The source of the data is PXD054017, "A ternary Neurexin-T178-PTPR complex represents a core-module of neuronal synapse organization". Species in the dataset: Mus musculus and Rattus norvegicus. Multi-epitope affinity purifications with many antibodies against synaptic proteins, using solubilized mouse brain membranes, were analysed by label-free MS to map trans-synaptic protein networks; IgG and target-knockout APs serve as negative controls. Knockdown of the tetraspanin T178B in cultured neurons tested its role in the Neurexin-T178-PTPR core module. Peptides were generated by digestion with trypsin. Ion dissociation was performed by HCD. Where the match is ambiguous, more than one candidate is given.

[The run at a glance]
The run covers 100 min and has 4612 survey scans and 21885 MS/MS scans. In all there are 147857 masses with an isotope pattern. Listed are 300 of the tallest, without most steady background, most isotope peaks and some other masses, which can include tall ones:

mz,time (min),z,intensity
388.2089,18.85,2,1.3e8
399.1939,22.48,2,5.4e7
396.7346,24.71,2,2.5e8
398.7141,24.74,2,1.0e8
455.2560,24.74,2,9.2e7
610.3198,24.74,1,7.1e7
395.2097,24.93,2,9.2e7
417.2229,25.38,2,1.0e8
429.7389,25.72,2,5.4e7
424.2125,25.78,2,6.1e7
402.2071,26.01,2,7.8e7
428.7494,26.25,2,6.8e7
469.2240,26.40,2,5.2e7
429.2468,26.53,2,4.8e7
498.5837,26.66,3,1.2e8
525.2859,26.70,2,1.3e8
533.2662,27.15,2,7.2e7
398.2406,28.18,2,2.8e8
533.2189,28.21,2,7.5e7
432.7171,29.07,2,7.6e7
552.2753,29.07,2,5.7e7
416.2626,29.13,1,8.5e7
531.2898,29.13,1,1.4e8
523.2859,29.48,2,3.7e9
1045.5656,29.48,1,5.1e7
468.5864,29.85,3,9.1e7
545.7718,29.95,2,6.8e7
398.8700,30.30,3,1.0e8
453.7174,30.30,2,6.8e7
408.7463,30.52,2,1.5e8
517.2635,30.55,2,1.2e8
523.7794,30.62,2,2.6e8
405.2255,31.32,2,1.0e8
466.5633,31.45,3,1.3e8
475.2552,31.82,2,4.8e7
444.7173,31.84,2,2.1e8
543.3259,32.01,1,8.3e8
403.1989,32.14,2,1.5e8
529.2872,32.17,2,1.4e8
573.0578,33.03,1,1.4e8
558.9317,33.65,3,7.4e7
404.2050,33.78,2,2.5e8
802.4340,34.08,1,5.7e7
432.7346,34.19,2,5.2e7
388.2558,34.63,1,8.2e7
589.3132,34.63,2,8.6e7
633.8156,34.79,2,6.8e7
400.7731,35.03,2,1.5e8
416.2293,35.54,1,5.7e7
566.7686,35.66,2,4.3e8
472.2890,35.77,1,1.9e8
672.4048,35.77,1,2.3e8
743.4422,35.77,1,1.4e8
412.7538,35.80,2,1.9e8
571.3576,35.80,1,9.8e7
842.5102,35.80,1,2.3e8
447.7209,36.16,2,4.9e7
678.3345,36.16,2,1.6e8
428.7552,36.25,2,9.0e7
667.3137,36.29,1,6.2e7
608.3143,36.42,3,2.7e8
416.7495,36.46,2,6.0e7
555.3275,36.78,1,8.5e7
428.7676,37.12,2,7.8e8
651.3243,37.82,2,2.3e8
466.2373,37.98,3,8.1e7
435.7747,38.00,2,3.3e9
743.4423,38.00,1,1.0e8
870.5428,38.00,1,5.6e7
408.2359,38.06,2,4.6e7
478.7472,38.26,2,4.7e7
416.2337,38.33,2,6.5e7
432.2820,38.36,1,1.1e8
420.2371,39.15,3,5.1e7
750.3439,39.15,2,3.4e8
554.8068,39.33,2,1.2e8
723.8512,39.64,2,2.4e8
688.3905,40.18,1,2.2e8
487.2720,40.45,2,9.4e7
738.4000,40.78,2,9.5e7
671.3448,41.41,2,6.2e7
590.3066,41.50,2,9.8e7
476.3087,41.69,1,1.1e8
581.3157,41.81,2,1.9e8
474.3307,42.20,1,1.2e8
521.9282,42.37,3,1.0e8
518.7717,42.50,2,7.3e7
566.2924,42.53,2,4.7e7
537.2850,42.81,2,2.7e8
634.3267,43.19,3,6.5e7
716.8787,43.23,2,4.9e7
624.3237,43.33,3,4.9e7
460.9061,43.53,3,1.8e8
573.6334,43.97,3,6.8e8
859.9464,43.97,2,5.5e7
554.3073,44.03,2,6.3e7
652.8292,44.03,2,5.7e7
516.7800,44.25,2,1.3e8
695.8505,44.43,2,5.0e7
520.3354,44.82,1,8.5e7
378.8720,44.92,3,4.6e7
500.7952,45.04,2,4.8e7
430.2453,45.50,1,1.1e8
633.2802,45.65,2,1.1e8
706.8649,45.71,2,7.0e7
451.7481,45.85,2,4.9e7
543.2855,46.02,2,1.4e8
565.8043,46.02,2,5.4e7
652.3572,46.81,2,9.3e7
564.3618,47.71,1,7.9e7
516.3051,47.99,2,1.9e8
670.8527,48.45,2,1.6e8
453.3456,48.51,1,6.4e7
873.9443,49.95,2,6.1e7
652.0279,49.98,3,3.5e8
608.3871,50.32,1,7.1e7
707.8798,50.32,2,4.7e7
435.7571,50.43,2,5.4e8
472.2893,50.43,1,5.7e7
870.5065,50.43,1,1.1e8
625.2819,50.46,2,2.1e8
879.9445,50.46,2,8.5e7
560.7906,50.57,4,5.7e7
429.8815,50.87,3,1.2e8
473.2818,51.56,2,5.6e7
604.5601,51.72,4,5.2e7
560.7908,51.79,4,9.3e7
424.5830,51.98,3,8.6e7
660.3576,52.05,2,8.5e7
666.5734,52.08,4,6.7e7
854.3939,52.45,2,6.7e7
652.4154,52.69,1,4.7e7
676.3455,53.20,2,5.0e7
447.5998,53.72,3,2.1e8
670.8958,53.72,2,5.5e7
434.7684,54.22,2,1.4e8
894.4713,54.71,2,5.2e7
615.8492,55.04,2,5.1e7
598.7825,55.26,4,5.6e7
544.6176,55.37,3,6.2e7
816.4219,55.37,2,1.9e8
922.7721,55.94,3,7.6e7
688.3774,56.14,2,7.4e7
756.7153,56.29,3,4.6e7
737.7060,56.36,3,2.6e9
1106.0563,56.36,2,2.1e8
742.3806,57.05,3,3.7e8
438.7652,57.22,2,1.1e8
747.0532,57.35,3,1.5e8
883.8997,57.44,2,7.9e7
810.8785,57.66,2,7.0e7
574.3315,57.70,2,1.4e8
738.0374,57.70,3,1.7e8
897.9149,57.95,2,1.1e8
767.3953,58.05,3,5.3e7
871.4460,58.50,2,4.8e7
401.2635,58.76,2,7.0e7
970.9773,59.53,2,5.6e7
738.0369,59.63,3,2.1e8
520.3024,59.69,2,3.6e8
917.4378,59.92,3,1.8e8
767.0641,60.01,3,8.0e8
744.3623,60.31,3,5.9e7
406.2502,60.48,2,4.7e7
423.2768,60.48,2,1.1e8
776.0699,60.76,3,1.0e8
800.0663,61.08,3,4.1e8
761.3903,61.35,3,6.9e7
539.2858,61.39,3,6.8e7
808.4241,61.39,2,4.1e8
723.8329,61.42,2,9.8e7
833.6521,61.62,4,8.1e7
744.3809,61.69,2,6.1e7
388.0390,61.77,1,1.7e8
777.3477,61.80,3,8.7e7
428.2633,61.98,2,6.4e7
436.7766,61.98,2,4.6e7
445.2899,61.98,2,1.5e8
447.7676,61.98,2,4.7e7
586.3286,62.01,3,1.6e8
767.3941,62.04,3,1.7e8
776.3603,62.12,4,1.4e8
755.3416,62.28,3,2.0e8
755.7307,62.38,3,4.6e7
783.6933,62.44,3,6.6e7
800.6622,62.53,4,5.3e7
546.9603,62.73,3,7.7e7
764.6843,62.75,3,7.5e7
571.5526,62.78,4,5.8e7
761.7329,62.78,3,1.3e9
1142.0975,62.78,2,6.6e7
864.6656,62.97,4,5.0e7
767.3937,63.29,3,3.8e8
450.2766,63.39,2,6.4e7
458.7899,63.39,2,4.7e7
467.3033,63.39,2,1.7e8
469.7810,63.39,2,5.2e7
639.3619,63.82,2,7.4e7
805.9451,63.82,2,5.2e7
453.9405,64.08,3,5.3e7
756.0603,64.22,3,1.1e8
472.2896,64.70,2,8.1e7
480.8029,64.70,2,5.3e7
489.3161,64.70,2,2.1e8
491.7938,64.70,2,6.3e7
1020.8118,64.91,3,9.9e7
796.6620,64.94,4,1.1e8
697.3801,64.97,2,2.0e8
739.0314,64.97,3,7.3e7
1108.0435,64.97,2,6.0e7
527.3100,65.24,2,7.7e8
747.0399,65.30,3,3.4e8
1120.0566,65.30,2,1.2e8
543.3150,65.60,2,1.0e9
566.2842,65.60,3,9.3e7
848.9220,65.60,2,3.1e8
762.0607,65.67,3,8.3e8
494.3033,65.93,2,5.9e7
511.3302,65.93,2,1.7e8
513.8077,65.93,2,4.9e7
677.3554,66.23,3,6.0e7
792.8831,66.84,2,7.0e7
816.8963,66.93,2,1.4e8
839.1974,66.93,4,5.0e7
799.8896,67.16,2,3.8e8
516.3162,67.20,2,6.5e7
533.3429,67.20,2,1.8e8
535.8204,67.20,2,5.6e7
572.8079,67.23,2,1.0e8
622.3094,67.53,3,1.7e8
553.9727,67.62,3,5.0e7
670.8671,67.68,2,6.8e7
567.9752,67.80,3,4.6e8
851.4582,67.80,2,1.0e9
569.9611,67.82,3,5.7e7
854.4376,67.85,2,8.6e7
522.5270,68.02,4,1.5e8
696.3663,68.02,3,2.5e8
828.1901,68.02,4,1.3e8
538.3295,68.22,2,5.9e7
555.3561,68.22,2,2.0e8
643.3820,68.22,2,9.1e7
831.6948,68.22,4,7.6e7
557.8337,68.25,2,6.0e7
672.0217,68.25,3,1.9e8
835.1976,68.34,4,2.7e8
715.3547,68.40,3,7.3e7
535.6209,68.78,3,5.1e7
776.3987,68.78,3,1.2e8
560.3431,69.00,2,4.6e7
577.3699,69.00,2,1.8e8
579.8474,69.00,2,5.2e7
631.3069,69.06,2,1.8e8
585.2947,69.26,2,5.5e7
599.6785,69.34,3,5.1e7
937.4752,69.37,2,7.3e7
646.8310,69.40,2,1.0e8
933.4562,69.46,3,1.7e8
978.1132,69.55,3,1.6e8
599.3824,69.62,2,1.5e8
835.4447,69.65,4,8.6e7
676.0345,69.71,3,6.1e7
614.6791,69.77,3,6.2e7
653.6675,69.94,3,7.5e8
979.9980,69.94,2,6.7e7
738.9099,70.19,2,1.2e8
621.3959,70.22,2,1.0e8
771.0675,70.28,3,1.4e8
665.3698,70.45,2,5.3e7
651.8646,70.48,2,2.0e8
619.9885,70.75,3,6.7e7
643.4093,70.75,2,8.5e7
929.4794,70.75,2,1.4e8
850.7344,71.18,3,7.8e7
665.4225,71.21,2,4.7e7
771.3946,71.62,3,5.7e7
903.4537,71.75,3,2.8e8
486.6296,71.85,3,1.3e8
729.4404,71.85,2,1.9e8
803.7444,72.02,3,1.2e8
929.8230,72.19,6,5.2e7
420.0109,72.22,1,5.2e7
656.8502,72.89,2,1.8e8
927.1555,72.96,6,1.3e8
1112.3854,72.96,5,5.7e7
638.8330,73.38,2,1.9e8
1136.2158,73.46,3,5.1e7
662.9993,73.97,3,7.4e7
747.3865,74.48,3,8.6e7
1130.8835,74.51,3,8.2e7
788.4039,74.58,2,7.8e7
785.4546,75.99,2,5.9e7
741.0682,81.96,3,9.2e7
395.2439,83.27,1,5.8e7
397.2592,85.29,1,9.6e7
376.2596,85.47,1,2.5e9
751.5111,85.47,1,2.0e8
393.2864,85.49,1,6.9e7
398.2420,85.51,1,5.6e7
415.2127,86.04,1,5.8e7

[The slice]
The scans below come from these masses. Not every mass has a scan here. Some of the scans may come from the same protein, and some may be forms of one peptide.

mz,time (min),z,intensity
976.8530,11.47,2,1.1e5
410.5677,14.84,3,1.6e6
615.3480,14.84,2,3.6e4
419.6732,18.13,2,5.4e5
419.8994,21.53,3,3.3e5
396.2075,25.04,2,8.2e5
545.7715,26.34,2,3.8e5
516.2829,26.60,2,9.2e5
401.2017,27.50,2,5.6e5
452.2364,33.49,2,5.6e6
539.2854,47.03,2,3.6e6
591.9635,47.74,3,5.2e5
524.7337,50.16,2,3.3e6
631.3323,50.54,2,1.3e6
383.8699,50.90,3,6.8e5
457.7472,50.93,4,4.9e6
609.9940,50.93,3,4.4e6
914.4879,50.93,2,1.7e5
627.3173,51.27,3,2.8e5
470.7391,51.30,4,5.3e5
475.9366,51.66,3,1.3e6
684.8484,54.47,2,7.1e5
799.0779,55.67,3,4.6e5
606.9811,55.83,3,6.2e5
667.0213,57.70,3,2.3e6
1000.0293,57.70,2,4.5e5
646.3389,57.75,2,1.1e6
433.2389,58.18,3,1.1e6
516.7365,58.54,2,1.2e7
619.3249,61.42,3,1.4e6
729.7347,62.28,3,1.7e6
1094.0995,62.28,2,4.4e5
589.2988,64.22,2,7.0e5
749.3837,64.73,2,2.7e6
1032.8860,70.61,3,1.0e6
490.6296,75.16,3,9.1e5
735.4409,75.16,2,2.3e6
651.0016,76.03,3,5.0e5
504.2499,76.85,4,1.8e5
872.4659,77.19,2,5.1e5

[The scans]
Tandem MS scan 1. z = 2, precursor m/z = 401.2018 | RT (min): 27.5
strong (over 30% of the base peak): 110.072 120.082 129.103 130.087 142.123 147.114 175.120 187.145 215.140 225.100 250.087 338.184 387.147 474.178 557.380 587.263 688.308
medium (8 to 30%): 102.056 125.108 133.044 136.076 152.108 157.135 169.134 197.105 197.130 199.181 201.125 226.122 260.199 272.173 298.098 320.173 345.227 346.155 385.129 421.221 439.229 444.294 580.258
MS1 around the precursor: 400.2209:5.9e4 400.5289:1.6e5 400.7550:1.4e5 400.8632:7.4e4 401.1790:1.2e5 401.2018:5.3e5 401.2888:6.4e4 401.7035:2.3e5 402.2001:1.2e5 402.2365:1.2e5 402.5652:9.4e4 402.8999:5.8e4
Interpretation: LTLSHC[Carbamidomethyl]A 0.95
Source protein: Alpha-N-acetylneuraminate alpha-2,8-sialyltransferase ST8SIA3 (St8sia3, Q64689, Mus musculus) (or a close relative)
Fragment matches:
  110.072 Imm-H
  133.044 Imm-C(cam)
  187.145 a2
  197.130 b2-H2O
  215.140 b2
  250.087 y2
  320.173 internal LSH-H2O
  338.184 internal LSH
  385.129 internal SHC[Carbamidomethyl]
  387.147 y3
  439.229 internal TLSH
  474.178 y4
  587.263 y5
  688.308 y6

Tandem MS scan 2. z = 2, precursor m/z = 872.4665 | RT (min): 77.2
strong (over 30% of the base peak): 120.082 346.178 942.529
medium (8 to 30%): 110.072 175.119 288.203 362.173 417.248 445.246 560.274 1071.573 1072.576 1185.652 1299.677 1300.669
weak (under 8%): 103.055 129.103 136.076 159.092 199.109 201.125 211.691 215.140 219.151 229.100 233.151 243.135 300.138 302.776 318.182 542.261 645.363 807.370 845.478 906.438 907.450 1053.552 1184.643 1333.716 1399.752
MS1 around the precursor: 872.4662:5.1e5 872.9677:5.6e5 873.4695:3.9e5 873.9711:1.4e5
Interpretation: [Formyl]-AVFVDLEPTVIDEIR 0.85
Source protein: Tubulin alpha-4A chain (Tuba4a, P68368, Mus musculus)
Fragment matches:
  120.082 Imm-F
  175.119 y1
  199.109 b2
  201.125 internal TV
  215.140 internal LE-CO
  243.135 internal LE
  288.203 y2
  318.182 a3
  346.178 b3
  362.173 internal FVD
  417.248 y3
  445.246 b4
  542.261 b5-H2O
  560.274 b5
  645.363 y5
  845.478 y7
  942.529 y8
  1071.573 y9
  1072.576 y9 M+1
  1299.677 y11
  1300.669 y11 M+1

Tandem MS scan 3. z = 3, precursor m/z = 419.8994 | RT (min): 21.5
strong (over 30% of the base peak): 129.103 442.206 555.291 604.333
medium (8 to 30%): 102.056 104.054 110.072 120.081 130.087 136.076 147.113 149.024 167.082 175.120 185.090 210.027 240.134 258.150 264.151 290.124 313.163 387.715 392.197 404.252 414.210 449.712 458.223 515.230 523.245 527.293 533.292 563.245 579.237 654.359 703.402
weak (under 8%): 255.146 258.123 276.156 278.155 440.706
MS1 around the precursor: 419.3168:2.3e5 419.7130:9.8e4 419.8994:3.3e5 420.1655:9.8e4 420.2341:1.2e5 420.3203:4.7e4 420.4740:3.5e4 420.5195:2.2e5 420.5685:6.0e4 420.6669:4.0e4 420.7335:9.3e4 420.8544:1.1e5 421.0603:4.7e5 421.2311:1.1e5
Interpretation: [Formyl]-RQEIVAEKEK 0.85
Source protein: Coronin (Coro1c, A6J220, Rattus norvegicus)
Fragment matches:
  102.056 Imm-E
  129.103 y1-H2O
  130.087 y1-NH3
  147.113 y1
  276.156 y2
  313.163 b2
  404.252 y3
  414.210 a3
  442.206 b3
  458.223 internal AEKE
  527.293 a4
  533.292 y4
  555.291 b4
  604.333 y5
  654.359 b5
  703.402 y6

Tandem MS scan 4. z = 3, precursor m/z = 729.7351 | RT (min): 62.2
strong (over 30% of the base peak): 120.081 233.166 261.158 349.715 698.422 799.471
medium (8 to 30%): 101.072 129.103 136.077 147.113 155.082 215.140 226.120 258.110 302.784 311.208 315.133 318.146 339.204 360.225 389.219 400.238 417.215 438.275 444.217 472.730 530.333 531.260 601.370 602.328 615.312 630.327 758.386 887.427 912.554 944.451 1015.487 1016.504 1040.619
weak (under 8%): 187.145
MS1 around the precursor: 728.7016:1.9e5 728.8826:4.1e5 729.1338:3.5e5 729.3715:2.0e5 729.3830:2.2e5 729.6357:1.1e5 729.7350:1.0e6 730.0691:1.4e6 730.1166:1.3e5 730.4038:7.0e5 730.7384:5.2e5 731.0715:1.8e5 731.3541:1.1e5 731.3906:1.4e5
Interpretation: FLPGYVGGVQEGAITPAGIVNK 0.90
Source protein: 7-dehydrocholesterol reductase (Dhcr7, Q9Z2Z8, Rattus norvegicus)
Fragment matches:
  101.072 Imm-Q
  120.081 Imm-F
  129.103 y1-H2O
  136.077 Imm-Y
  147.113 y1
  155.082 internal PG
  187.145 internal IT-CO
  215.140 internal IT
  226.120 internal PAG
  233.166 a2
  258.110 internal QE
  261.158 b2
  315.133 internal QEG
  318.146 internal PGY
  339.204 internal PAGI
  349.715 y7++
  360.225 y3
  400.238 y8++
  417.215 internal PGYV
  438.275 internal PAGIV
  530.333 y5
  531.260 internal PGYVGG
  601.370 y6
  698.422 y7
  799.471 y8
  912.554 y9
  1040.619 y11

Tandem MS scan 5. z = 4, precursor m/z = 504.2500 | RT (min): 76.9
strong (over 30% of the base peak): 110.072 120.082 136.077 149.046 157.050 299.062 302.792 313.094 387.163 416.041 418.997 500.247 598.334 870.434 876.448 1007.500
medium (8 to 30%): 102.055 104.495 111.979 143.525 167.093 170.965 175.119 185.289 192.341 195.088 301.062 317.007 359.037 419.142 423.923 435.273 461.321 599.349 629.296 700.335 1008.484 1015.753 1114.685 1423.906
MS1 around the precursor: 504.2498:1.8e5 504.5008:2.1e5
Interpretation: RDDLEALGHMFMYFLR 0.99
Source protein: Casein kinase I isoform gamma-1 (Csnk1g1, Q8BTH8, Mus musculus) (or a close relative)
Fragment matches:
  102.055 Imm-E
  110.072 Imm-H
  120.082 Imm-F
  136.077 Imm-Y
  167.093 internal GH-CO
  175.119 y1
  195.088 internal GH
  387.163 b3
  435.273 y3
  500.247 b4
  598.334 y4
  629.296 b5
  700.335 b6
  870.434 b8
  876.448 y6
  1007.500 b9

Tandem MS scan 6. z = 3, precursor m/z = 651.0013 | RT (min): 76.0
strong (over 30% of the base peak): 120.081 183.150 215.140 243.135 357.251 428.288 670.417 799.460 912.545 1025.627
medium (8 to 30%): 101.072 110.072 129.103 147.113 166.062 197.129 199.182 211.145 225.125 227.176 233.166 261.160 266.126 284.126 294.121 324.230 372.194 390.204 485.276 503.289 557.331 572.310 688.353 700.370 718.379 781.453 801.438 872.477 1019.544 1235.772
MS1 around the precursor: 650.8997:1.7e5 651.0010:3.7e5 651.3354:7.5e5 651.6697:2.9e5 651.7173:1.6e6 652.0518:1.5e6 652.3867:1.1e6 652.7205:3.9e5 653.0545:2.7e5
Interpretation: [Formyl]-HQPADLLEFALQHFTR 0.40
Source protein: cAMP-dependent protein kinase type II-beta regulatory subunit (Prkar2b, P12369, Rattus norvegicus), if the peptide is right
Fragment matches:
  101.072 Imm-Q
  110.072 Imm-H
  120.081 Imm-F
  166.062 b1
  266.126 a2
  294.121 b2
  688.353 y5
  801.438 y6
  872.477 y7
  1019.544 y8

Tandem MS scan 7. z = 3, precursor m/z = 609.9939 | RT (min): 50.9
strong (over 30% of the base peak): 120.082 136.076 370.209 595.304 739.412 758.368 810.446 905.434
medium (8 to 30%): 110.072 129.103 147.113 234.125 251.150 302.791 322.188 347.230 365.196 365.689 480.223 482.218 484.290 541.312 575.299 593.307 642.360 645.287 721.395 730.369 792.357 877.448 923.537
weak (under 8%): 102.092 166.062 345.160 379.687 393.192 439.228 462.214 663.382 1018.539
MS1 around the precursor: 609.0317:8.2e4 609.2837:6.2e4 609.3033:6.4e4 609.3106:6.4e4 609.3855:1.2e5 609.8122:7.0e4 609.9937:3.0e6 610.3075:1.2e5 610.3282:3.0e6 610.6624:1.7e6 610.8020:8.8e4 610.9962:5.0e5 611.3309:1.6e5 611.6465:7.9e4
Interpretation: IHAC[Carbamidomethyl]LYFIAPTGHSLK 0.99
Source protein: Septin-11 (Septin11, Q8C1B7, Mus musculus)
Fragment matches:
  110.072 Imm-H
  120.082 Imm-F
  129.103 y1-H2O
  136.076 Imm-Y
  147.113 y1
  251.150 b2
  322.188 b3
  345.160 internal AC[Carbamidomethyl]L
  347.230 y3
  370.209 y7++
  379.687 b6++
  393.192 internal PTGH
  480.223 internal PTGHS
  482.218 b4
  484.290 y4
  541.312 y5
  593.307 internal PTGHSL
  595.304 b5
  642.360 y6
  721.395 y7-H2O
  730.369 a6
  739.412 y7
  758.368 b6
  810.446 y8
  877.448 a7
  905.434 b7
  923.537 y9

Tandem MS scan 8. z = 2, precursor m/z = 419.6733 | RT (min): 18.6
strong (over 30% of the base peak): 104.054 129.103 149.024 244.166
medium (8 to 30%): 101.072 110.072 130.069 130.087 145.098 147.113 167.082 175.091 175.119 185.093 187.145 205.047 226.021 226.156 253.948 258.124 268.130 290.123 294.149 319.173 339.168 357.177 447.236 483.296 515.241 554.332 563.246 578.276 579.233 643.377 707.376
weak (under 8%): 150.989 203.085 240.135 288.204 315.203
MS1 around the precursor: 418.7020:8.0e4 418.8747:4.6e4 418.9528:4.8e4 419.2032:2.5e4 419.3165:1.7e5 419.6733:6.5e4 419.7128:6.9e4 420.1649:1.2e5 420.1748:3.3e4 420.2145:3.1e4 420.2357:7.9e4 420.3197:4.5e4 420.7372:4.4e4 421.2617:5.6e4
Interpretation: not identified

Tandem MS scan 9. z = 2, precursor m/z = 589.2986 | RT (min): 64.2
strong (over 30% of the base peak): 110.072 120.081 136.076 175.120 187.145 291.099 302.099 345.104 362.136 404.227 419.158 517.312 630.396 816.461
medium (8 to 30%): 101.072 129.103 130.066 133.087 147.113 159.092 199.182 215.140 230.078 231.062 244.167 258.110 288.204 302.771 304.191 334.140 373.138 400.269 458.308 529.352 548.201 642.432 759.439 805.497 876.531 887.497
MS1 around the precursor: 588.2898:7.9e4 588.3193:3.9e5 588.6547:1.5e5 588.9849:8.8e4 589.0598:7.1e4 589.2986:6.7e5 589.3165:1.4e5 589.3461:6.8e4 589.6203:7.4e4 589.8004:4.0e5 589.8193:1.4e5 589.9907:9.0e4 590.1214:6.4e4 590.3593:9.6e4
Interpretation: [Formyl]-FDAGELITQR 0.90
Source protein: Prohibitin 1 (Phb1, P67778, Mus musculus)
Fragment matches:
  101.072 Imm-Q
  120.081 Imm-F
  175.120 y1
  187.145 internal IT-CO
  215.140 internal IT
  258.110 internal AGE
  291.099 b2
  334.140 a3
  362.136 b3
  373.138 internal DAGE
  404.227 y3
  419.158 b4
  517.312 y4
  548.201 b5
  630.396 y5
  759.439 y6
  816.461 y7
  887.497 y8

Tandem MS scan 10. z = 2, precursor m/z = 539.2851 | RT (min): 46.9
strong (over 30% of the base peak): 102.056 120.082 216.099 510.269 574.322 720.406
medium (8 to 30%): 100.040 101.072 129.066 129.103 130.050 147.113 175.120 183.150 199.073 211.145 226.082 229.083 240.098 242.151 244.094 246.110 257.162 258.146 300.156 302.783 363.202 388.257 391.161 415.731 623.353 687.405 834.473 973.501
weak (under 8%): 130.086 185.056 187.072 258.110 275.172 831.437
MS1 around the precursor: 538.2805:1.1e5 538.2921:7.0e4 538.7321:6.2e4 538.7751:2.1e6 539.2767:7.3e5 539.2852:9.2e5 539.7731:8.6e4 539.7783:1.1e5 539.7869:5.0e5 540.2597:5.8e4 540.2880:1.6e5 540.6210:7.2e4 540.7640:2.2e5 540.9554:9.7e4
Interpretation: NEFLGELQK 0.99
Source protein: Septin-11 (Septin11, Q8C1B7, Mus musculus) (or a close relative)
Fragment matches:
  101.072 Imm-Q
  102.056 Imm-E
  120.082 Imm-F
  129.103 y1-H2O
  130.086 y1-NH3
  147.113 y1
  216.099 a2
  226.082 b2-H2O
  244.094 b2
  257.162 y2-H2O
  258.146 y2-NH3
  275.172 y2
  300.156 internal LGE
  388.257 y3
  391.161 b3
  574.322 y5
  687.405 y6
  834.473 y7

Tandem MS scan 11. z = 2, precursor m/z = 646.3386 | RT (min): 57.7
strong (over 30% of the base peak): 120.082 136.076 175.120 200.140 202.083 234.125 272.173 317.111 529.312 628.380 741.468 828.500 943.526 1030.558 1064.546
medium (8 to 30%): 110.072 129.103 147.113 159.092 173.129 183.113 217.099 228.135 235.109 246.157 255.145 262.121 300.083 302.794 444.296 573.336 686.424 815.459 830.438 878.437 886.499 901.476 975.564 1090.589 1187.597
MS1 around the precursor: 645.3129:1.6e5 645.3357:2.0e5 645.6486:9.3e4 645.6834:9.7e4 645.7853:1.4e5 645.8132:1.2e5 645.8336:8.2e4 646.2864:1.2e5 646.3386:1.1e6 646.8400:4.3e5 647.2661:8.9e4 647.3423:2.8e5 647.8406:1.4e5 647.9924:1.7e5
Interpretation: SNDFSIVGSLPR 0.99
Source protein: Glycine receptor subunit beta (Glrb, P48168, Mus musculus)
Fragment matches:
  120.082 Imm-F
  175.120 y1
  202.083 b2
  217.099 internal FS-H2O
  235.109 internal FS
  255.145 y2-NH3
  272.173 y2
  300.083 b3-NH3
  317.111 b3
  529.312 y5
  628.380 y6
  741.468 y7
  828.500 y8
  975.564 y9
  1090.589 y10

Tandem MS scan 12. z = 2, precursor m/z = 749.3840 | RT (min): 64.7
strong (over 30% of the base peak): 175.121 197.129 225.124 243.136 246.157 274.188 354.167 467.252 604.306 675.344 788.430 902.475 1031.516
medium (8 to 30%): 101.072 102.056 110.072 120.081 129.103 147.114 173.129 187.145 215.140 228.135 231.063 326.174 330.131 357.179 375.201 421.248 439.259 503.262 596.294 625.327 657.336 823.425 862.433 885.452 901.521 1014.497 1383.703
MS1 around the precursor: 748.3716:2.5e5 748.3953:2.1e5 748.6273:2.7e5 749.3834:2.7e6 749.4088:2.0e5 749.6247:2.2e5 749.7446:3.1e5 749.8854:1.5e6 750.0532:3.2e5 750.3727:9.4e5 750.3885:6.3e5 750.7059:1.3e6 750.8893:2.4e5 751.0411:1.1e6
Interpretation: [Gln->pyro-Glu]-QLELENLATQEAR 0.99
Source protein: Tyrosine-protein phosphatase non-receptor type 1 (Ptpn1, P20417, Rattus norvegicus)
Fragment matches:
  101.072 Imm-Q
  102.056 Imm-E
  175.121 y1
  197.129 a2
  215.140 internal LE-CO
  225.124 b2
  228.135 internal NL
  243.136 internal LE
  246.157 y2
  326.174 a3
  354.167 b3
  357.179 internal LEN
  375.201 y3
  439.259 a4
  467.252 b4
  503.262 y4
  596.294 b5
  604.306 y5
  657.336 y6-H2O
  675.344 y6
  788.430 y7
  823.425 b7
  885.452 y8-NH3
  902.475 y8
  1014.497 y9-NH3
  1031.516 y9

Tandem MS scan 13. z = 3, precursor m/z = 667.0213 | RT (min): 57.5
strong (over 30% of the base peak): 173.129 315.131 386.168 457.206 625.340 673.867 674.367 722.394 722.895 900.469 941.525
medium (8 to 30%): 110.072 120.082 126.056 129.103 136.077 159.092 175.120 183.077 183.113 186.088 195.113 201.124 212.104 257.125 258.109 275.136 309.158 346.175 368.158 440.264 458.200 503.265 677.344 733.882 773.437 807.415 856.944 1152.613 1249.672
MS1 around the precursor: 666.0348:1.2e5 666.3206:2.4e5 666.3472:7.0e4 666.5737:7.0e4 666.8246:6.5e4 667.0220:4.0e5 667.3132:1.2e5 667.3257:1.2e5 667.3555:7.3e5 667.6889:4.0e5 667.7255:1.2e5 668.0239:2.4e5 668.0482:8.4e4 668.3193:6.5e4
Interpretation: [Acetyl]-SAGGAAVPPPPNPAVSFPAPR 0.99
Source protein: Mal, T-cell differentiation protein 2 (Mal2, A0ABK0LCG0, Rattus norvegicus)
Fragment matches:
  120.082 Imm-F
  175.120 y1
  183.077 b2-H2O
  186.088 internal AGG
  195.113 internal PP
  212.104 internal PN
  257.125 internal AGGA
  258.109 b3
  309.158 internal PPN
  315.131 b4
  368.158 b5-H2O
  386.168 b5
  440.264 y4
  457.206 b6
  503.265 internal PPPPN
  625.340 y12++
  673.867 y13++
  674.367 y6
  722.394 y14++
  722.895 y14++ M+1
  773.437 y7
  941.525 y9
  1152.613 y11
  1249.672 y12

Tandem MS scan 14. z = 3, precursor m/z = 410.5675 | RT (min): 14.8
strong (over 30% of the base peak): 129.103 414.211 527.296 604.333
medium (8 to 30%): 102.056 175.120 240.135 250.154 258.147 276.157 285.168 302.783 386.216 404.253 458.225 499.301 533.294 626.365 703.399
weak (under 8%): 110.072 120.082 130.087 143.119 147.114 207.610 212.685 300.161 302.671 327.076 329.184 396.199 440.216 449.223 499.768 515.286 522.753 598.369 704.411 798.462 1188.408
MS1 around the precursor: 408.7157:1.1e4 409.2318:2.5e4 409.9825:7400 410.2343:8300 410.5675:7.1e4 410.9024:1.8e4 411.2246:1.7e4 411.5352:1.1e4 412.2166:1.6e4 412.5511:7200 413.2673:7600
Compared with scan 3, this peptide measures about 28.00 Da lighter. Shared peaks include scan 3's y1, y2, y3, y4, y5 and y6. Moved by the same mass: scan 3's b2 to 285.168, b3 to 414.211, b4 to 527.296, b5 to 626.365.
Interpretation: RQEIVAEKEK 0.99
Source protein: Coronin (Coro1c, A6J220, Rattus norvegicus)
Fragment matches:
  102.056 Imm-E
  129.103 y1-H2O
  130.087 y1-NH3
  147.114 y1
  207.610 b3++
  258.147 y2-H2O
  276.157 y2
  285.168 b2
  302.671 y5++
  329.184 internal AEK
  386.216 a3
  396.199 b3-H2O
  404.253 y3
  414.211 b3
  458.225 internal AEKE
  499.301 a4
  515.286 y4-H2O
  527.296 b4
  533.294 y4
  598.369 a5
  604.333 y5
  626.365 b5
  703.399 y6

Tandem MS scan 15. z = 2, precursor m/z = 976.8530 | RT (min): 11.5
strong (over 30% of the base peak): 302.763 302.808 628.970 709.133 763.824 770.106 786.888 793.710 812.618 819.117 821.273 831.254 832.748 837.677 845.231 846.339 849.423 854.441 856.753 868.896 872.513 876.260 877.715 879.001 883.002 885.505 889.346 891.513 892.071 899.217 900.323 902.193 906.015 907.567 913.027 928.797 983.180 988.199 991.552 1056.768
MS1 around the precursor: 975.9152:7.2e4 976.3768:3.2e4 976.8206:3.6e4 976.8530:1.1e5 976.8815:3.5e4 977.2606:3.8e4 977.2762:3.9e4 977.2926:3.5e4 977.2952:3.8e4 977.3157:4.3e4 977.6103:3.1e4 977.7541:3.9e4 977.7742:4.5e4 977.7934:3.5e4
Interpretation: no reliable match

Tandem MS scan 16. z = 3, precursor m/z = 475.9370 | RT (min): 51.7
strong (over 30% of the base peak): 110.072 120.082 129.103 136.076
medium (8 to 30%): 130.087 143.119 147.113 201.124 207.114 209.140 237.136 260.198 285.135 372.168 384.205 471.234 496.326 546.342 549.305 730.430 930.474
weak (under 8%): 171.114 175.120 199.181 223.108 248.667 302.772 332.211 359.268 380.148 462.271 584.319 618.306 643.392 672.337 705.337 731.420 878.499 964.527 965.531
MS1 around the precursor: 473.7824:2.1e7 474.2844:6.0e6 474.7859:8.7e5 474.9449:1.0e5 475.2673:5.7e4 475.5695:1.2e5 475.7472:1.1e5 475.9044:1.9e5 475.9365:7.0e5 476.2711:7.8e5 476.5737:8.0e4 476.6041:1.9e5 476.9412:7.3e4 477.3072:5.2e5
Interpretation: KGIYSFSFHVIK 0.99
Source protein: Cerebellin-4 (Cbln4, Q8BME9, Mus musculus)
Fragment matches:
  110.072 Imm-H
  120.082 Imm-F
  129.103 y1-H2O
  130.087 y1-NH3
  136.076 Imm-Y
  143.119 internal GI-CO
  147.113 y1
  171.114 internal GI
  209.140 internal HV-CO
  237.136 internal HV
  248.667 y4++
  260.198 y2
  285.135 internal FH
  359.268 y3
  372.168 internal SFH
  384.205 internal FHV
  462.271 b4
  471.234 internal SFHV
  496.326 y4
  549.305 b5
  643.392 y5
  730.430 y6
  930.474 b8
  964.527 y8
  965.531 y8 M+1

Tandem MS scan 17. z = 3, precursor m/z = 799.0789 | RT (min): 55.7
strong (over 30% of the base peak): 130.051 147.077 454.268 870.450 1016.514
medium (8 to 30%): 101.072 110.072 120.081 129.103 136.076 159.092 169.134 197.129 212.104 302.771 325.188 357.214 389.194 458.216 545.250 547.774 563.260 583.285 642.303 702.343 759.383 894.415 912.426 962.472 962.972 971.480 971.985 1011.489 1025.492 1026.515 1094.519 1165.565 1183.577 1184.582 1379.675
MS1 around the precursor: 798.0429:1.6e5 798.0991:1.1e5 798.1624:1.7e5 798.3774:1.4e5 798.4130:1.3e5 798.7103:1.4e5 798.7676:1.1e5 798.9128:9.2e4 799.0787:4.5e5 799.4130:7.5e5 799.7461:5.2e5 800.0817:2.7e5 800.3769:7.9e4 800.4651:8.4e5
Interpretation: NPLFDHSTLSAPVPGPHSSPPLQ 0.90
Source protein: Neural proliferation differentiation and control protein 1 (Npdc1, A0A8I6AS12, Rattus norvegicus)
Fragment matches:
  101.072 Imm-Q
  110.072 Imm-H
  120.081 Imm-F
  130.051 y1-NH3
  147.077 y1
  169.134 internal PV-CO
  197.129 internal PV
  212.104 b2
  325.188 b3
  357.214 y3
  389.194 internal PGPH
  454.268 y4
  547.774 b10-H2O++
  563.260 internal PGPHSS
  583.285 b11-H2O++
  894.415 b8-H2O
  912.426 b8
  962.472 y19++
  962.972 b19-NH3++
  971.480 b19++
  971.985 b19++ M+1
  1011.489 b20-NH3++
  1016.514 y10
  1025.492 b9
  1094.519 b10-H2O
  1165.565 b11-H2O
  1183.577 b11
  1184.582 b11 M+1
  1379.675 b13

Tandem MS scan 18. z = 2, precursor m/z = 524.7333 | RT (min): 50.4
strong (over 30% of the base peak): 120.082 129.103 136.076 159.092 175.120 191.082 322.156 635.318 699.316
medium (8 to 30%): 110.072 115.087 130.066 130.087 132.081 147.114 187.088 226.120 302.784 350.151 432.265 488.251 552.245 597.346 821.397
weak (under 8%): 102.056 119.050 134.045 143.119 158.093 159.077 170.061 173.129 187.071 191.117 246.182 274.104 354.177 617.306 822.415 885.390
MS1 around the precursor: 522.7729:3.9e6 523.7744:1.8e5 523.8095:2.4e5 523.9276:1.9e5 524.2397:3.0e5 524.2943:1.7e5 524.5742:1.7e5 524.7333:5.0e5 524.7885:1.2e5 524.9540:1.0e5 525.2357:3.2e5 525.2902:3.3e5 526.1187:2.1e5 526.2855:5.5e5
Interpretation: YWFTM[Oxidation]ER 0.99
Source protein: V-type proton ATPase subunit S1 (Atp6ap1, O54715, Rattus norvegicus)
Fragment matches:
  102.056 Imm-E
  120.082 Imm-F
  136.076 Imm-Y
  158.093 y1-NH3
  159.092 Imm-W
  175.120 y1
  322.156 a2
  350.151 b2
  488.251 y4-CH4SO
  552.245 y4
  635.318 y5-CH4SO
  699.316 y5
  821.397 y6-CH4SO
  885.390 y6

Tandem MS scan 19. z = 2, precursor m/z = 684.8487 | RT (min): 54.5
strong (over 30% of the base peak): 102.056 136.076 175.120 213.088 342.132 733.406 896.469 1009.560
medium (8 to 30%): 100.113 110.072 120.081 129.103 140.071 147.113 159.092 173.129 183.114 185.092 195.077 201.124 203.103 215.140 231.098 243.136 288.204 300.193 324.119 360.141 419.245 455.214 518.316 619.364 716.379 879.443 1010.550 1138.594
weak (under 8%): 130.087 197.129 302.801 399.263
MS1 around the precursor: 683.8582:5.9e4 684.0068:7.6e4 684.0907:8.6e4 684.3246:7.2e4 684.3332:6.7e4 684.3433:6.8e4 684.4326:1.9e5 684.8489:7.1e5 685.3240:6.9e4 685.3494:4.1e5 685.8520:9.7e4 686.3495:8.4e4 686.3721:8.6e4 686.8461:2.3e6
Interpretation: ETELYNTVMLR 0.99
Source protein: Activin receptor type-1 (Acvr1, P37172, Mus musculus)
Fragment matches:
  102.056 a1
  136.076 Imm-Y
  173.129 internal TV-CO
  175.120 y1
  183.114 internal TV-H2O
  201.124 internal TV
  203.103 a2
  213.088 b2-H2O
  215.140 internal EL-CO
  231.098 b2
  243.136 internal EL
  288.204 y2
  342.132 b3-H2O
  360.141 b3
  419.245 y3
  455.214 b4-H2O
  518.316 y4
  619.364 y5
  716.379 y6-NH3
  733.406 y6
  879.443 y7-NH3
  896.469 y7
  1009.560 y8
  1138.594 y9

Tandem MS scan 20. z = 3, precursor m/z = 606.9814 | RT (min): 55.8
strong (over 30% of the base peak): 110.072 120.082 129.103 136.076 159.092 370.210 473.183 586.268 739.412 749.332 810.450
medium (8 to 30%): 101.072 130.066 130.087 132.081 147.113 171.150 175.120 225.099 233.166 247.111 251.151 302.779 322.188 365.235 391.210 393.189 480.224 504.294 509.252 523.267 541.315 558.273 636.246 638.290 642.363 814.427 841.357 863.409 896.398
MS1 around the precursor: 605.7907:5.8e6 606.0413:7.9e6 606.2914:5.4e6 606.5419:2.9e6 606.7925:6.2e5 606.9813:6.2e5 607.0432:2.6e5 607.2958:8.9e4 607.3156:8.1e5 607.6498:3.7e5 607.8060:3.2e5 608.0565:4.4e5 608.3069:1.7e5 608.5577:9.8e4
Compared with scan 7, this peptide measures about 9.04 Da lighter. Shared peaks include that scan's b2, b3, y1, y5, y6, y7, y7++ and y8. Moved by the same mass: that scan's b4 to 473.183, b5 to 586.268, b6 to 749.332, b7 to 896.398.
Interpretation: IHAC[Trioxidation]LYFIAPTGHSLK 0.90
Source protein: Septin-11 (Septin11, Q8C1B7, Mus musculus)
Fragment matches:
  110.072 Imm-H
  120.082 Imm-F
  129.103 y1-H2O
  130.087 y1-NH3
  136.076 Imm-Y
  147.113 y1
  225.099 internal HS
  251.151 b2
  322.188 b3
  370.210 y7++
  393.189 internal PTGH
  473.183 b4
  480.224 internal PTGHS
  541.315 y5
  558.273 a5
  586.268 b5
  642.363 y6
  739.412 y7
  749.332 b6
  810.450 y8
  896.398 b7

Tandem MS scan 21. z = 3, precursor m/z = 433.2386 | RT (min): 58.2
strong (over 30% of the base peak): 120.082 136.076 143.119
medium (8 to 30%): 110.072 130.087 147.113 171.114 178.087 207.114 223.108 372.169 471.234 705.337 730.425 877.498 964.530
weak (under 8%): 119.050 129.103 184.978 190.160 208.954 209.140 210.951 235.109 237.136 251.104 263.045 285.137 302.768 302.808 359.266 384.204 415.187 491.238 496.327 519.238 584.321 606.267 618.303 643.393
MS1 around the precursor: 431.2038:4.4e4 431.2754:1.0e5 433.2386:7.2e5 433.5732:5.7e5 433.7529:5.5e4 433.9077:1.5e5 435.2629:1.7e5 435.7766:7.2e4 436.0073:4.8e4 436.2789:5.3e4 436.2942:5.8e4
Compared with scan 16, this peptide measures about 128.10 Da lighter. Shared peaks include that scan's y1, y3, y4, y5, y6 and y8.
Interpretation: GIYSFSFHVIK 0.99
Source protein: Cerebellin-4 (Cbln4, Q8BME9, Mus musculus)
Fragment matches:
  110.072 Imm-H
  120.082 Imm-F
  129.103 y1-H2O
  130.087 y1-NH3
  136.076 Imm-Y
  143.119 a2
  147.113 y1
  171.114 b2
  207.114 internal SF-CO
  209.140 internal HV-CO
  223.108 internal YS-CO
  235.109 internal SF
  237.136 internal HV
  251.104 internal YS
  285.137 internal FH
  359.266 y3
  372.169 internal SFH
  384.204 internal FHV
  471.234 internal SFHV
  496.327 y4
  519.238 internal FSFH
  643.393 y5
  730.425 y6
  877.498 y7
  964.530 y8

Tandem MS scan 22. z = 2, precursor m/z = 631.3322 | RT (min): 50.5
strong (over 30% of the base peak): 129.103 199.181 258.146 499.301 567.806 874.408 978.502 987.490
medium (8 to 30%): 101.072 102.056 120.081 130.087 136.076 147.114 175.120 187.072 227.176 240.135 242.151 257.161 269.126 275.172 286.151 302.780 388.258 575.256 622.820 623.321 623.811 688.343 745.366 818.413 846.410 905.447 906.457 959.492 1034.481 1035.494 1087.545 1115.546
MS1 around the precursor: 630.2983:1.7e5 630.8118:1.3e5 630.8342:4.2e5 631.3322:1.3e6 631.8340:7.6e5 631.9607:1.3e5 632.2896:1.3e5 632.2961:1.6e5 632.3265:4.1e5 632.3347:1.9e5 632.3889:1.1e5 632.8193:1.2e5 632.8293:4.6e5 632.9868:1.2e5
Interpretation: [Formyl]-RNEFLGELQK 0.25
Source protein: Septin-11 (Septin11, Q8C1B7, Mus musculus) (or a close relative), if the peptide is right
Fragment matches:
  101.072 Imm-Q
  102.056 Imm-E
  120.081 Imm-F
  129.103 y1-H2O
  130.087 y1-NH3
  147.114 y1
  257.161 y2-H2O
  258.146 y2-NH3
  275.172 y2
  388.258 y3
  575.256 b4
  622.820 precursor-NH3++
  688.343 b5
  745.366 b6
  846.410 a7
  874.408 b7
  959.492 a8
  987.490 b8
  1115.546 b9

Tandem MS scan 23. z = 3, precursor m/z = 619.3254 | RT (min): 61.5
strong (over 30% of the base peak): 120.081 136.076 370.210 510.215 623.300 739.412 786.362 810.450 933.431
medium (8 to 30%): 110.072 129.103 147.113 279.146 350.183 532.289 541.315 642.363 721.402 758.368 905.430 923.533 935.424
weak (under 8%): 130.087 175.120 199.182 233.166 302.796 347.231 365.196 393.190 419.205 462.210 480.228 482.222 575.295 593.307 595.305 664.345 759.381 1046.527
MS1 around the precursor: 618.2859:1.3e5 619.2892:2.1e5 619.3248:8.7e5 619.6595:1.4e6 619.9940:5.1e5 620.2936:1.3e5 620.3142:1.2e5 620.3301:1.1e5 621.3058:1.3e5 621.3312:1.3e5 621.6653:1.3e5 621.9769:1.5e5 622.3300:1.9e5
Compared with scan 7, the neutral mass is about 27.99 Da heavier. Recurring here: that scan's y1, y3, y5, y6, y7, y7++, y8 and y9. Shifted by that mass: scan 7's b2 to 279.146, b3 to 350.183, b4 to 510.215, b5 to 623.300, b6 to 786.362.
Interpretation: [Formyl]-IHAC[Carbamidomethyl]LYFIAPTGHSLK 0.90
Source protein: Septin-11 (Septin11, Q8C1B7, Mus musculus)
Fragment matches:
  110.072 Imm-H
  120.081 Imm-F
  129.103 y1-H2O
  130.087 y1-NH3
  136.076 Imm-Y
  147.113 y1
  279.146 b2
  347.231 y3
  350.183 b3
  370.210 y7++
  393.190 internal PTGH
  482.222 a4
  510.215 b4
  541.315 y5
  593.307 internal PTGHSL
  595.305 a5
  623.300 b5
  642.363 y6
  721.402 y7-H2O
  739.412 y7
  758.368 a6
  786.362 b6
  810.450 y8
  923.533 y9
  933.431 b7

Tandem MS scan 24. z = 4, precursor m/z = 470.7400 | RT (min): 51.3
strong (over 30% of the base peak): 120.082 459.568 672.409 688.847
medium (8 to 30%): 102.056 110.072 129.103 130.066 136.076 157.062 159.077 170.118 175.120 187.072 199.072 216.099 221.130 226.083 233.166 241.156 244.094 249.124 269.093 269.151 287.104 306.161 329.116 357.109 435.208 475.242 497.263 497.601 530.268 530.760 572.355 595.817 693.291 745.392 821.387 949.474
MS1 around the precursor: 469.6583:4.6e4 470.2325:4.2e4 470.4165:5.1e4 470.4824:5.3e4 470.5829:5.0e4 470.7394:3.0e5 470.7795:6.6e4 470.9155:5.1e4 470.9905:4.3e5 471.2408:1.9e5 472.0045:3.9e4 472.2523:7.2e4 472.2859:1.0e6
Interpretation: NEFLGELQKKEEEMR 0.99
Source protein: Septin-11 (Septin11, Q8C1B7, Mus musculus) (or a close relative)
Fragment matches:
  102.056 Imm-E
  120.082 Imm-F
  159.077 internal GE-CO
  175.120 y1
  187.072 internal GE
  216.099 a2
  226.083 b2-H2O
  244.094 b2
  306.161 y2
  435.208 y3
  459.568 y11+++
  475.242 y7++
  497.263 y12+++
  497.601 y12+++ M+1
  530.760 y8-NH3++
  595.817 y9++
  688.847 y11++
  693.291 y5
  745.392 y12++
  821.387 y6
  949.474 y7

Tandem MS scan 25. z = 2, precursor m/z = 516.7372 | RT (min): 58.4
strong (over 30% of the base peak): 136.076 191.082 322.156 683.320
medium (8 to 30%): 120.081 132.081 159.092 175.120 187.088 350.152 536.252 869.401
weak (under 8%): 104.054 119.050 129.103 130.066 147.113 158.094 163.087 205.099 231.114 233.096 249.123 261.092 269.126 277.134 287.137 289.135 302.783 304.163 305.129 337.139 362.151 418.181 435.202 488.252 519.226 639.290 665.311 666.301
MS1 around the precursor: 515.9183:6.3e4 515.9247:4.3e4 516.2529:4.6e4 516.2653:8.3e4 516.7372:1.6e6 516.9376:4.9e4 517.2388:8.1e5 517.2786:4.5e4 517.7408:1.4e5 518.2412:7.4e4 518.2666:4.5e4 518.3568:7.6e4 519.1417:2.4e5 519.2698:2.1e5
Relative to scan 18, the neutral mass is about 15.99 Da lighter. The peaks in common include that scan's b2 and y1. Shifted by that mass: that scan's y4 to 536.252, y5 to 683.320, y6 to 869.401.
Interpretation: YWFTMER 0.99
Source protein: V-type proton ATPase subunit S1 (Atp6ap1, O54715, Rattus norvegicus)
Fragment matches:
  104.054 Imm-M
  120.081 Imm-F
  136.076 Imm-Y
  158.094 y1-NH3
  159.092 Imm-W
  175.120 y1
  205.099 internal TM-CO
  231.114 internal FT-H2O
  233.096 internal TM
  249.123 internal FT
  261.092 internal ME
  287.137 y2-NH3
  304.163 y2
  322.156 a2
  350.152 b2
  418.181 y3-NH3
  435.202 y3
  519.226 y4-NH3
  536.252 y4
  665.311 y5-H2O
  683.320 y5
  869.401 y6

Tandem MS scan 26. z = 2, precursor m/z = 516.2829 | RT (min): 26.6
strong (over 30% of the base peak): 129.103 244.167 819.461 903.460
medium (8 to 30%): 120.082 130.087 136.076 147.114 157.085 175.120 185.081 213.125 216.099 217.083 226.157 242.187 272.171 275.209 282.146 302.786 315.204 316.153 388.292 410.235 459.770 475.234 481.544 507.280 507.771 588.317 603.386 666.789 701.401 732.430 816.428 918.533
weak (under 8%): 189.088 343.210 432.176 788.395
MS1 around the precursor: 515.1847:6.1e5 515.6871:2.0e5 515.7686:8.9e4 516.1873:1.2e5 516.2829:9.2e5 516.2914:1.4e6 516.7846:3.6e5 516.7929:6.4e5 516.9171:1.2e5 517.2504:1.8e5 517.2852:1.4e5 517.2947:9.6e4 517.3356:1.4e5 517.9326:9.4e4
Interpretation: KSDLIC[Carbamidomethyl]APK 0.99
Source protein: Coronin (Coro1c, A6J220, Rattus norvegicus)
Fragment matches:
  129.103 y1-H2O
  130.087 y1-NH3
  147.114 y1
  226.157 y2-H2O
  244.167 y2
  315.204 y3
  316.153 internal SDL
  475.234 y4
  507.280 precursor-H2O++
  507.771 precursor-NH3++
  588.317 y5
  701.401 y6
  788.395 b7
  816.428 y7
  903.460 y8

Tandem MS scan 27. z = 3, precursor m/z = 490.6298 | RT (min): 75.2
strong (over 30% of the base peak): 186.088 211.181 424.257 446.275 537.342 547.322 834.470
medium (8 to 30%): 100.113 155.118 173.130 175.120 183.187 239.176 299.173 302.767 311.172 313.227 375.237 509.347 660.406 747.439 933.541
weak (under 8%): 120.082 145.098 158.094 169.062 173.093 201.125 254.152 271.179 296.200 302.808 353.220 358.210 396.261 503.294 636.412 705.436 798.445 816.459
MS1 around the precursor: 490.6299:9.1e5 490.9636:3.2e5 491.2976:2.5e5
Interpretation: LIS[Dehydrated]QIVSSITASLR 0.85
Source protein: Tubulin alpha-1B chain (Tuba1b, P05213, Mus musculus) (or a close relative)
Fragment matches:
  145.098 internal TA-CO
  158.094 y1-NH3
  173.093 internal TA
  173.130 internal SI-CO
  175.120 y1
  201.125 internal SI
  271.179 y2-NH3
  296.200 b3
  311.172 internal IS[Dehydrated]Q
  358.210 y3-NH3
  375.237 y3
  396.261 a4
  424.257 b4
  446.275 y4
  509.347 a5
  537.342 b5
  547.322 y5
  636.412 b6
  660.406 y6
  705.436 b7-H2O
  747.439 y7
  816.459 y8-H2O
  834.470 y8
  933.541 y9

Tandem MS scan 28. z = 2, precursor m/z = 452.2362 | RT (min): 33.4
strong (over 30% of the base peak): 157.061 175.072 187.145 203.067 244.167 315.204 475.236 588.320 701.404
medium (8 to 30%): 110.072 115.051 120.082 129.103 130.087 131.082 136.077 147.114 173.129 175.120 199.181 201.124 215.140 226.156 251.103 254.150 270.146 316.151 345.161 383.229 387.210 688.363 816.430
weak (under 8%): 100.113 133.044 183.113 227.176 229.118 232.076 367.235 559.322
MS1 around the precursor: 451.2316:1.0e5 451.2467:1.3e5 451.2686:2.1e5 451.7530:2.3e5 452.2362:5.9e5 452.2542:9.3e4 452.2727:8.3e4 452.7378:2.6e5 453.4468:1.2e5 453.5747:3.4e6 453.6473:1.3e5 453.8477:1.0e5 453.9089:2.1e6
Compared with scan 26, this peptide measures about 128.09 Da lighter. The peaks in common include scan 26's y1, y2, y3, y4, y5, y6 and y7.
Interpretation: SDLIC[Carbamidomethyl]APK 0.99
Source protein: Coronin (Coro1c, A6J220, Rattus norvegicus)
Fragment matches:
  129.103 y1-H2O
  130.087 y1-NH3
  133.044 Imm-C(cam)
  147.114 y1
  175.072 a2
  199.181 internal LI-CO
  201.124 internal DL-CO
  203.067 b2
  226.156 y2-H2O
  227.176 internal LI
  229.118 internal DL
  232.076 internal C[Carbamidomethyl]A
  244.167 y2
  315.204 y3
  316.151 b3
  345.161 internal IC[Carbamidomethyl]A
  387.210 internal LIC[Carbamidomethyl]
  475.236 y4
  588.320 y5
  701.404 y6
  816.430 y7

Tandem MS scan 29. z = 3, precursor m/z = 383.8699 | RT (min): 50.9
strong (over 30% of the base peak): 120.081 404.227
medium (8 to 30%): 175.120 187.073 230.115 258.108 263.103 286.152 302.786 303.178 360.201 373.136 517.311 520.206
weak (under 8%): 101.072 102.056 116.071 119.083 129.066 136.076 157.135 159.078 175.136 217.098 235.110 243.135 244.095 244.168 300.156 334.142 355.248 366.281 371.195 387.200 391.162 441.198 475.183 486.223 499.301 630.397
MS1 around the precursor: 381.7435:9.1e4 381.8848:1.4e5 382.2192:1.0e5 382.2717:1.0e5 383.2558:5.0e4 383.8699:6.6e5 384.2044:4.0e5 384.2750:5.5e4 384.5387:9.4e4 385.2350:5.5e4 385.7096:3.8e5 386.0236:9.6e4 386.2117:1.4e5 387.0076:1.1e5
Against scan 9, the neutral mass is about 27.99 Da lighter. Recurring here: scan 9's y1, y3, y4 and y5. Shifted by that mass: that scan's b2 to 263.103, b3 to 334.142, b4 to 391.162, b5 to 520.206.
Interpretation: FDAGELITQR 0.99
Source protein: Prohibitin 1 (Phb1, P67778, Mus musculus)
Fragment matches:
  101.072 Imm-Q
  102.056 Imm-E
  120.081 Imm-F
  129.066 internal AG
  159.078 internal DA-CO
  175.120 y1
  187.073 internal DA
  230.115 internal TQ
  235.110 a2
  243.135 internal EL
  244.095 internal DAG
  258.108 internal AGE
  263.103 b2
  286.152 y2-NH3
  300.156 internal GEL
  303.178 y2
  334.142 b3
  371.195 internal AGEL
  373.136 internal DAGE
  387.200 y3-NH3
  391.162 b4
  404.227 y3
  499.301 y4-H2O
  517.311 y4
  520.206 b5
  630.397 y5

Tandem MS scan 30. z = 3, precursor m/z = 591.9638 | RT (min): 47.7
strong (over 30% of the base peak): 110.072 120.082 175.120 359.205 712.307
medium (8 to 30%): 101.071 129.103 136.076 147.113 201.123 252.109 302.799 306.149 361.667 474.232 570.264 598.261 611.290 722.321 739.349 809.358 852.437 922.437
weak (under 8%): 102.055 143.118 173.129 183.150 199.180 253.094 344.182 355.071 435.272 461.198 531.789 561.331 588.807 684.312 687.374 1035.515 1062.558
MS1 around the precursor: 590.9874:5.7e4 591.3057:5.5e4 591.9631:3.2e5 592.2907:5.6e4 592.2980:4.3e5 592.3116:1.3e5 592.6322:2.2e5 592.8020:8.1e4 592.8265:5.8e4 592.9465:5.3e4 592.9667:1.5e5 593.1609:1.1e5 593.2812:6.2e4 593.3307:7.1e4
Interpretation: [Gln->pyro-Glu]-QTFTHNPLLQHDPSR 0.99
Source protein: OXA1L, mitochondrial inner membrane protein (Oxa1l, D3ZRH1, Rattus norvegicus)
Fragment matches:
  101.071 Imm-Q
  110.072 Imm-H
  120.082 Imm-F
  175.120 y1
  252.109 internal HN
  253.094 internal HD
  306.149 y5++
  359.205 y3
  361.667 y6-NH3++
  461.198 b4
  474.232 y4
  531.789 y9++
  570.264 a5
  588.807 y10++
  598.261 b5
  611.290 y5
  684.312 a6
  712.307 b6
  722.321 y6-NH3
  739.349 y6
  809.358 b7
  852.437 y7
  922.437 b8
  1035.515 b9
  1062.558 y9

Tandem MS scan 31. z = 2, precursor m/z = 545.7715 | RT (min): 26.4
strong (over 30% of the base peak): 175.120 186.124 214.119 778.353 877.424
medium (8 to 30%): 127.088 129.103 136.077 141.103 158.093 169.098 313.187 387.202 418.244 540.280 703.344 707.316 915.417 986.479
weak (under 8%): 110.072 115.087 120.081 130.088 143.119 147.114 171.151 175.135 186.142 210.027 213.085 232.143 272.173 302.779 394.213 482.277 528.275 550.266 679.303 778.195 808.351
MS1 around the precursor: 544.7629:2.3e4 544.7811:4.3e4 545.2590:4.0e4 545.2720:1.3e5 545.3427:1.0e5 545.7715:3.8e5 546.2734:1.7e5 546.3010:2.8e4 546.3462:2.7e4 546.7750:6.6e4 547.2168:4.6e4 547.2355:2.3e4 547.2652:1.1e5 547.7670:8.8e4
Interpretation: NVVAC[Carbamidomethyl]ESVGR 0.99
Source protein: Mitochondrial ribosomal protein L18 (Mrpl18, A0A8I6AV53, Rattus norvegicus)
Fragment matches:
  158.093 y1-NH3
  175.120 y1
  186.124 a2
  214.119 b2
  232.143 y2
  313.187 b3
  418.244 y4
  707.316 y6
  778.353 y7
  877.424 y8

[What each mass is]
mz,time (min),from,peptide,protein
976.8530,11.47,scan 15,unknown,-
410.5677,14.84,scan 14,RQEIVAEKEK,Coro1c
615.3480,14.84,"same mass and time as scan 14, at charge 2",RQEIVAEKEK,Coro1c
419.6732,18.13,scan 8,unknown,-
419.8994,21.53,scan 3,[Formyl]-RQEIVAEKEK,Coro1c
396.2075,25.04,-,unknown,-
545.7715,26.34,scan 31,NVVAC[Carbamidomethyl]ESVGR,Mrpl18
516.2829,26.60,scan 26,KSDLIC[Carbamidomethyl]APK,Coro1c
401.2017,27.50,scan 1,LTLSHC[Carbamidomethyl]A,St8sia3 (or a close relative)
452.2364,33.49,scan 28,SDLIC[Carbamidomethyl]APK,Coro1c
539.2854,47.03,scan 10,NEFLGELQK,Septin11 (or a close relative)
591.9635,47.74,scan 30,[Gln->pyro-Glu]-QTFTHNPLLQHDPSR,Oxa1l
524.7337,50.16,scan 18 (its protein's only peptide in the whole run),YWFTM[Oxidation]ER,Atp6ap1 (rests on one peptide)
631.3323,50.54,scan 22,[Formyl]-RNEFLGELQK (only a guess),"Septin11 (or a close relative), if the peptide is right"
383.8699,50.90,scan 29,FDAGELITQR,Phb1
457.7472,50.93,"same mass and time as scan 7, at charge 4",IHAC[Carbamidomethyl]LYFIAPTGHSLK,Septin11
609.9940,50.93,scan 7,IHAC[Carbamidomethyl]LYFIAPTGHSLK,Septin11
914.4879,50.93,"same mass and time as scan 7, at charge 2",IHAC[Carbamidomethyl]LYFIAPTGHSLK,Septin11
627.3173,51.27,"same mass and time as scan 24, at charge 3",NEFLGELQKKEEEMR,Septin11 (or a close relative)
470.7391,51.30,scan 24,NEFLGELQKKEEEMR,Septin11 (or a close relative)
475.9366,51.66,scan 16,KGIYSFSFHVIK,Cbln4
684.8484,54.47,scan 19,ETELYNTVMLR,Acvr1
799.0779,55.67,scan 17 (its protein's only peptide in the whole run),NPLFDHSTLSAPVPGPHSSPPLQ,Npdc1 (rests on one peptide)
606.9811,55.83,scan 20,IHAC[Trioxidation]LYFIAPTGHSLK,Septin11
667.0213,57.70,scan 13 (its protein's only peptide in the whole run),[Acetyl]-SAGGAAVPPPPNPAVSFPAPR,Mal2 (rests on one peptide)
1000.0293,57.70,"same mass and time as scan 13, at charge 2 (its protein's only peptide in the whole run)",[Acetyl]-SAGGAAVPPPPNPAVSFPAPR,Mal2 (rests on one peptide)
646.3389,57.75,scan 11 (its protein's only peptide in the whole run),SNDFSIVGSLPR,Glrb (rests on one peptide)
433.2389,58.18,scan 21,GIYSFSFHVIK,Cbln4
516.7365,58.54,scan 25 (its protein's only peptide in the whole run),YWFTMER,Atp6ap1 (rests on one peptide)
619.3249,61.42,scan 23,[Formyl]-IHAC[Carbamidomethyl]LYFIAPTGHSLK,Septin11
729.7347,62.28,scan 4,FLPGYVGGVQEGAITPAGIVNK,Dhcr7
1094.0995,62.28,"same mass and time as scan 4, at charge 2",FLPGYVGGVQEGAITPAGIVNK,Dhcr7
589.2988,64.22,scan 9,[Formyl]-FDAGELITQR,Phb1
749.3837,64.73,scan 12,[Gln->pyro-Glu]-QLELENLATQEAR,Ptpn1
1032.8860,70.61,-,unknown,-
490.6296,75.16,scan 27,LIS[Dehydrated]QIVSSITASLR,Tuba1b (or a close relative)
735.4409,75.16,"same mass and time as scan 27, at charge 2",LIS[Dehydrated]QIVSSITASLR,Tuba1b (or a close relative)
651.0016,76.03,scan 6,[Formyl]-HQPADLLEFALQHFTR (only a guess),"Prkar2b, if the peptide is right"
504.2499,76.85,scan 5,RDDLEALGHMFMYFLR,Csnk1g1 (or a close relative)
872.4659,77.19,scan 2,[Formyl]-AVFVDLEPTVIDEIR,Tuba4a

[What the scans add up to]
- Scans 3, 14, 26 and 28: 3 peptides of Coronin (Coro1c, A6J220, Rattus norvegicus). These scans cover residues 205-214 and 419-427 of its 474 residues.
- Scans 7, 10, 20, 23 and 24: 3 peptides of Septin-11 (Septin11, Q8C1B7, Mus musculus). These scans cover residues 147-162 and 328-342 of its 431 residues. 2 of the peptides could also come from a close relative. Scan 22 may belong here too.
- Scans 16 and 21: 2 peptides of Cerebellin-4 (Cbln4, Q8BME9, Mus musculus). These scans cover residues 114-125 of its 198 residues.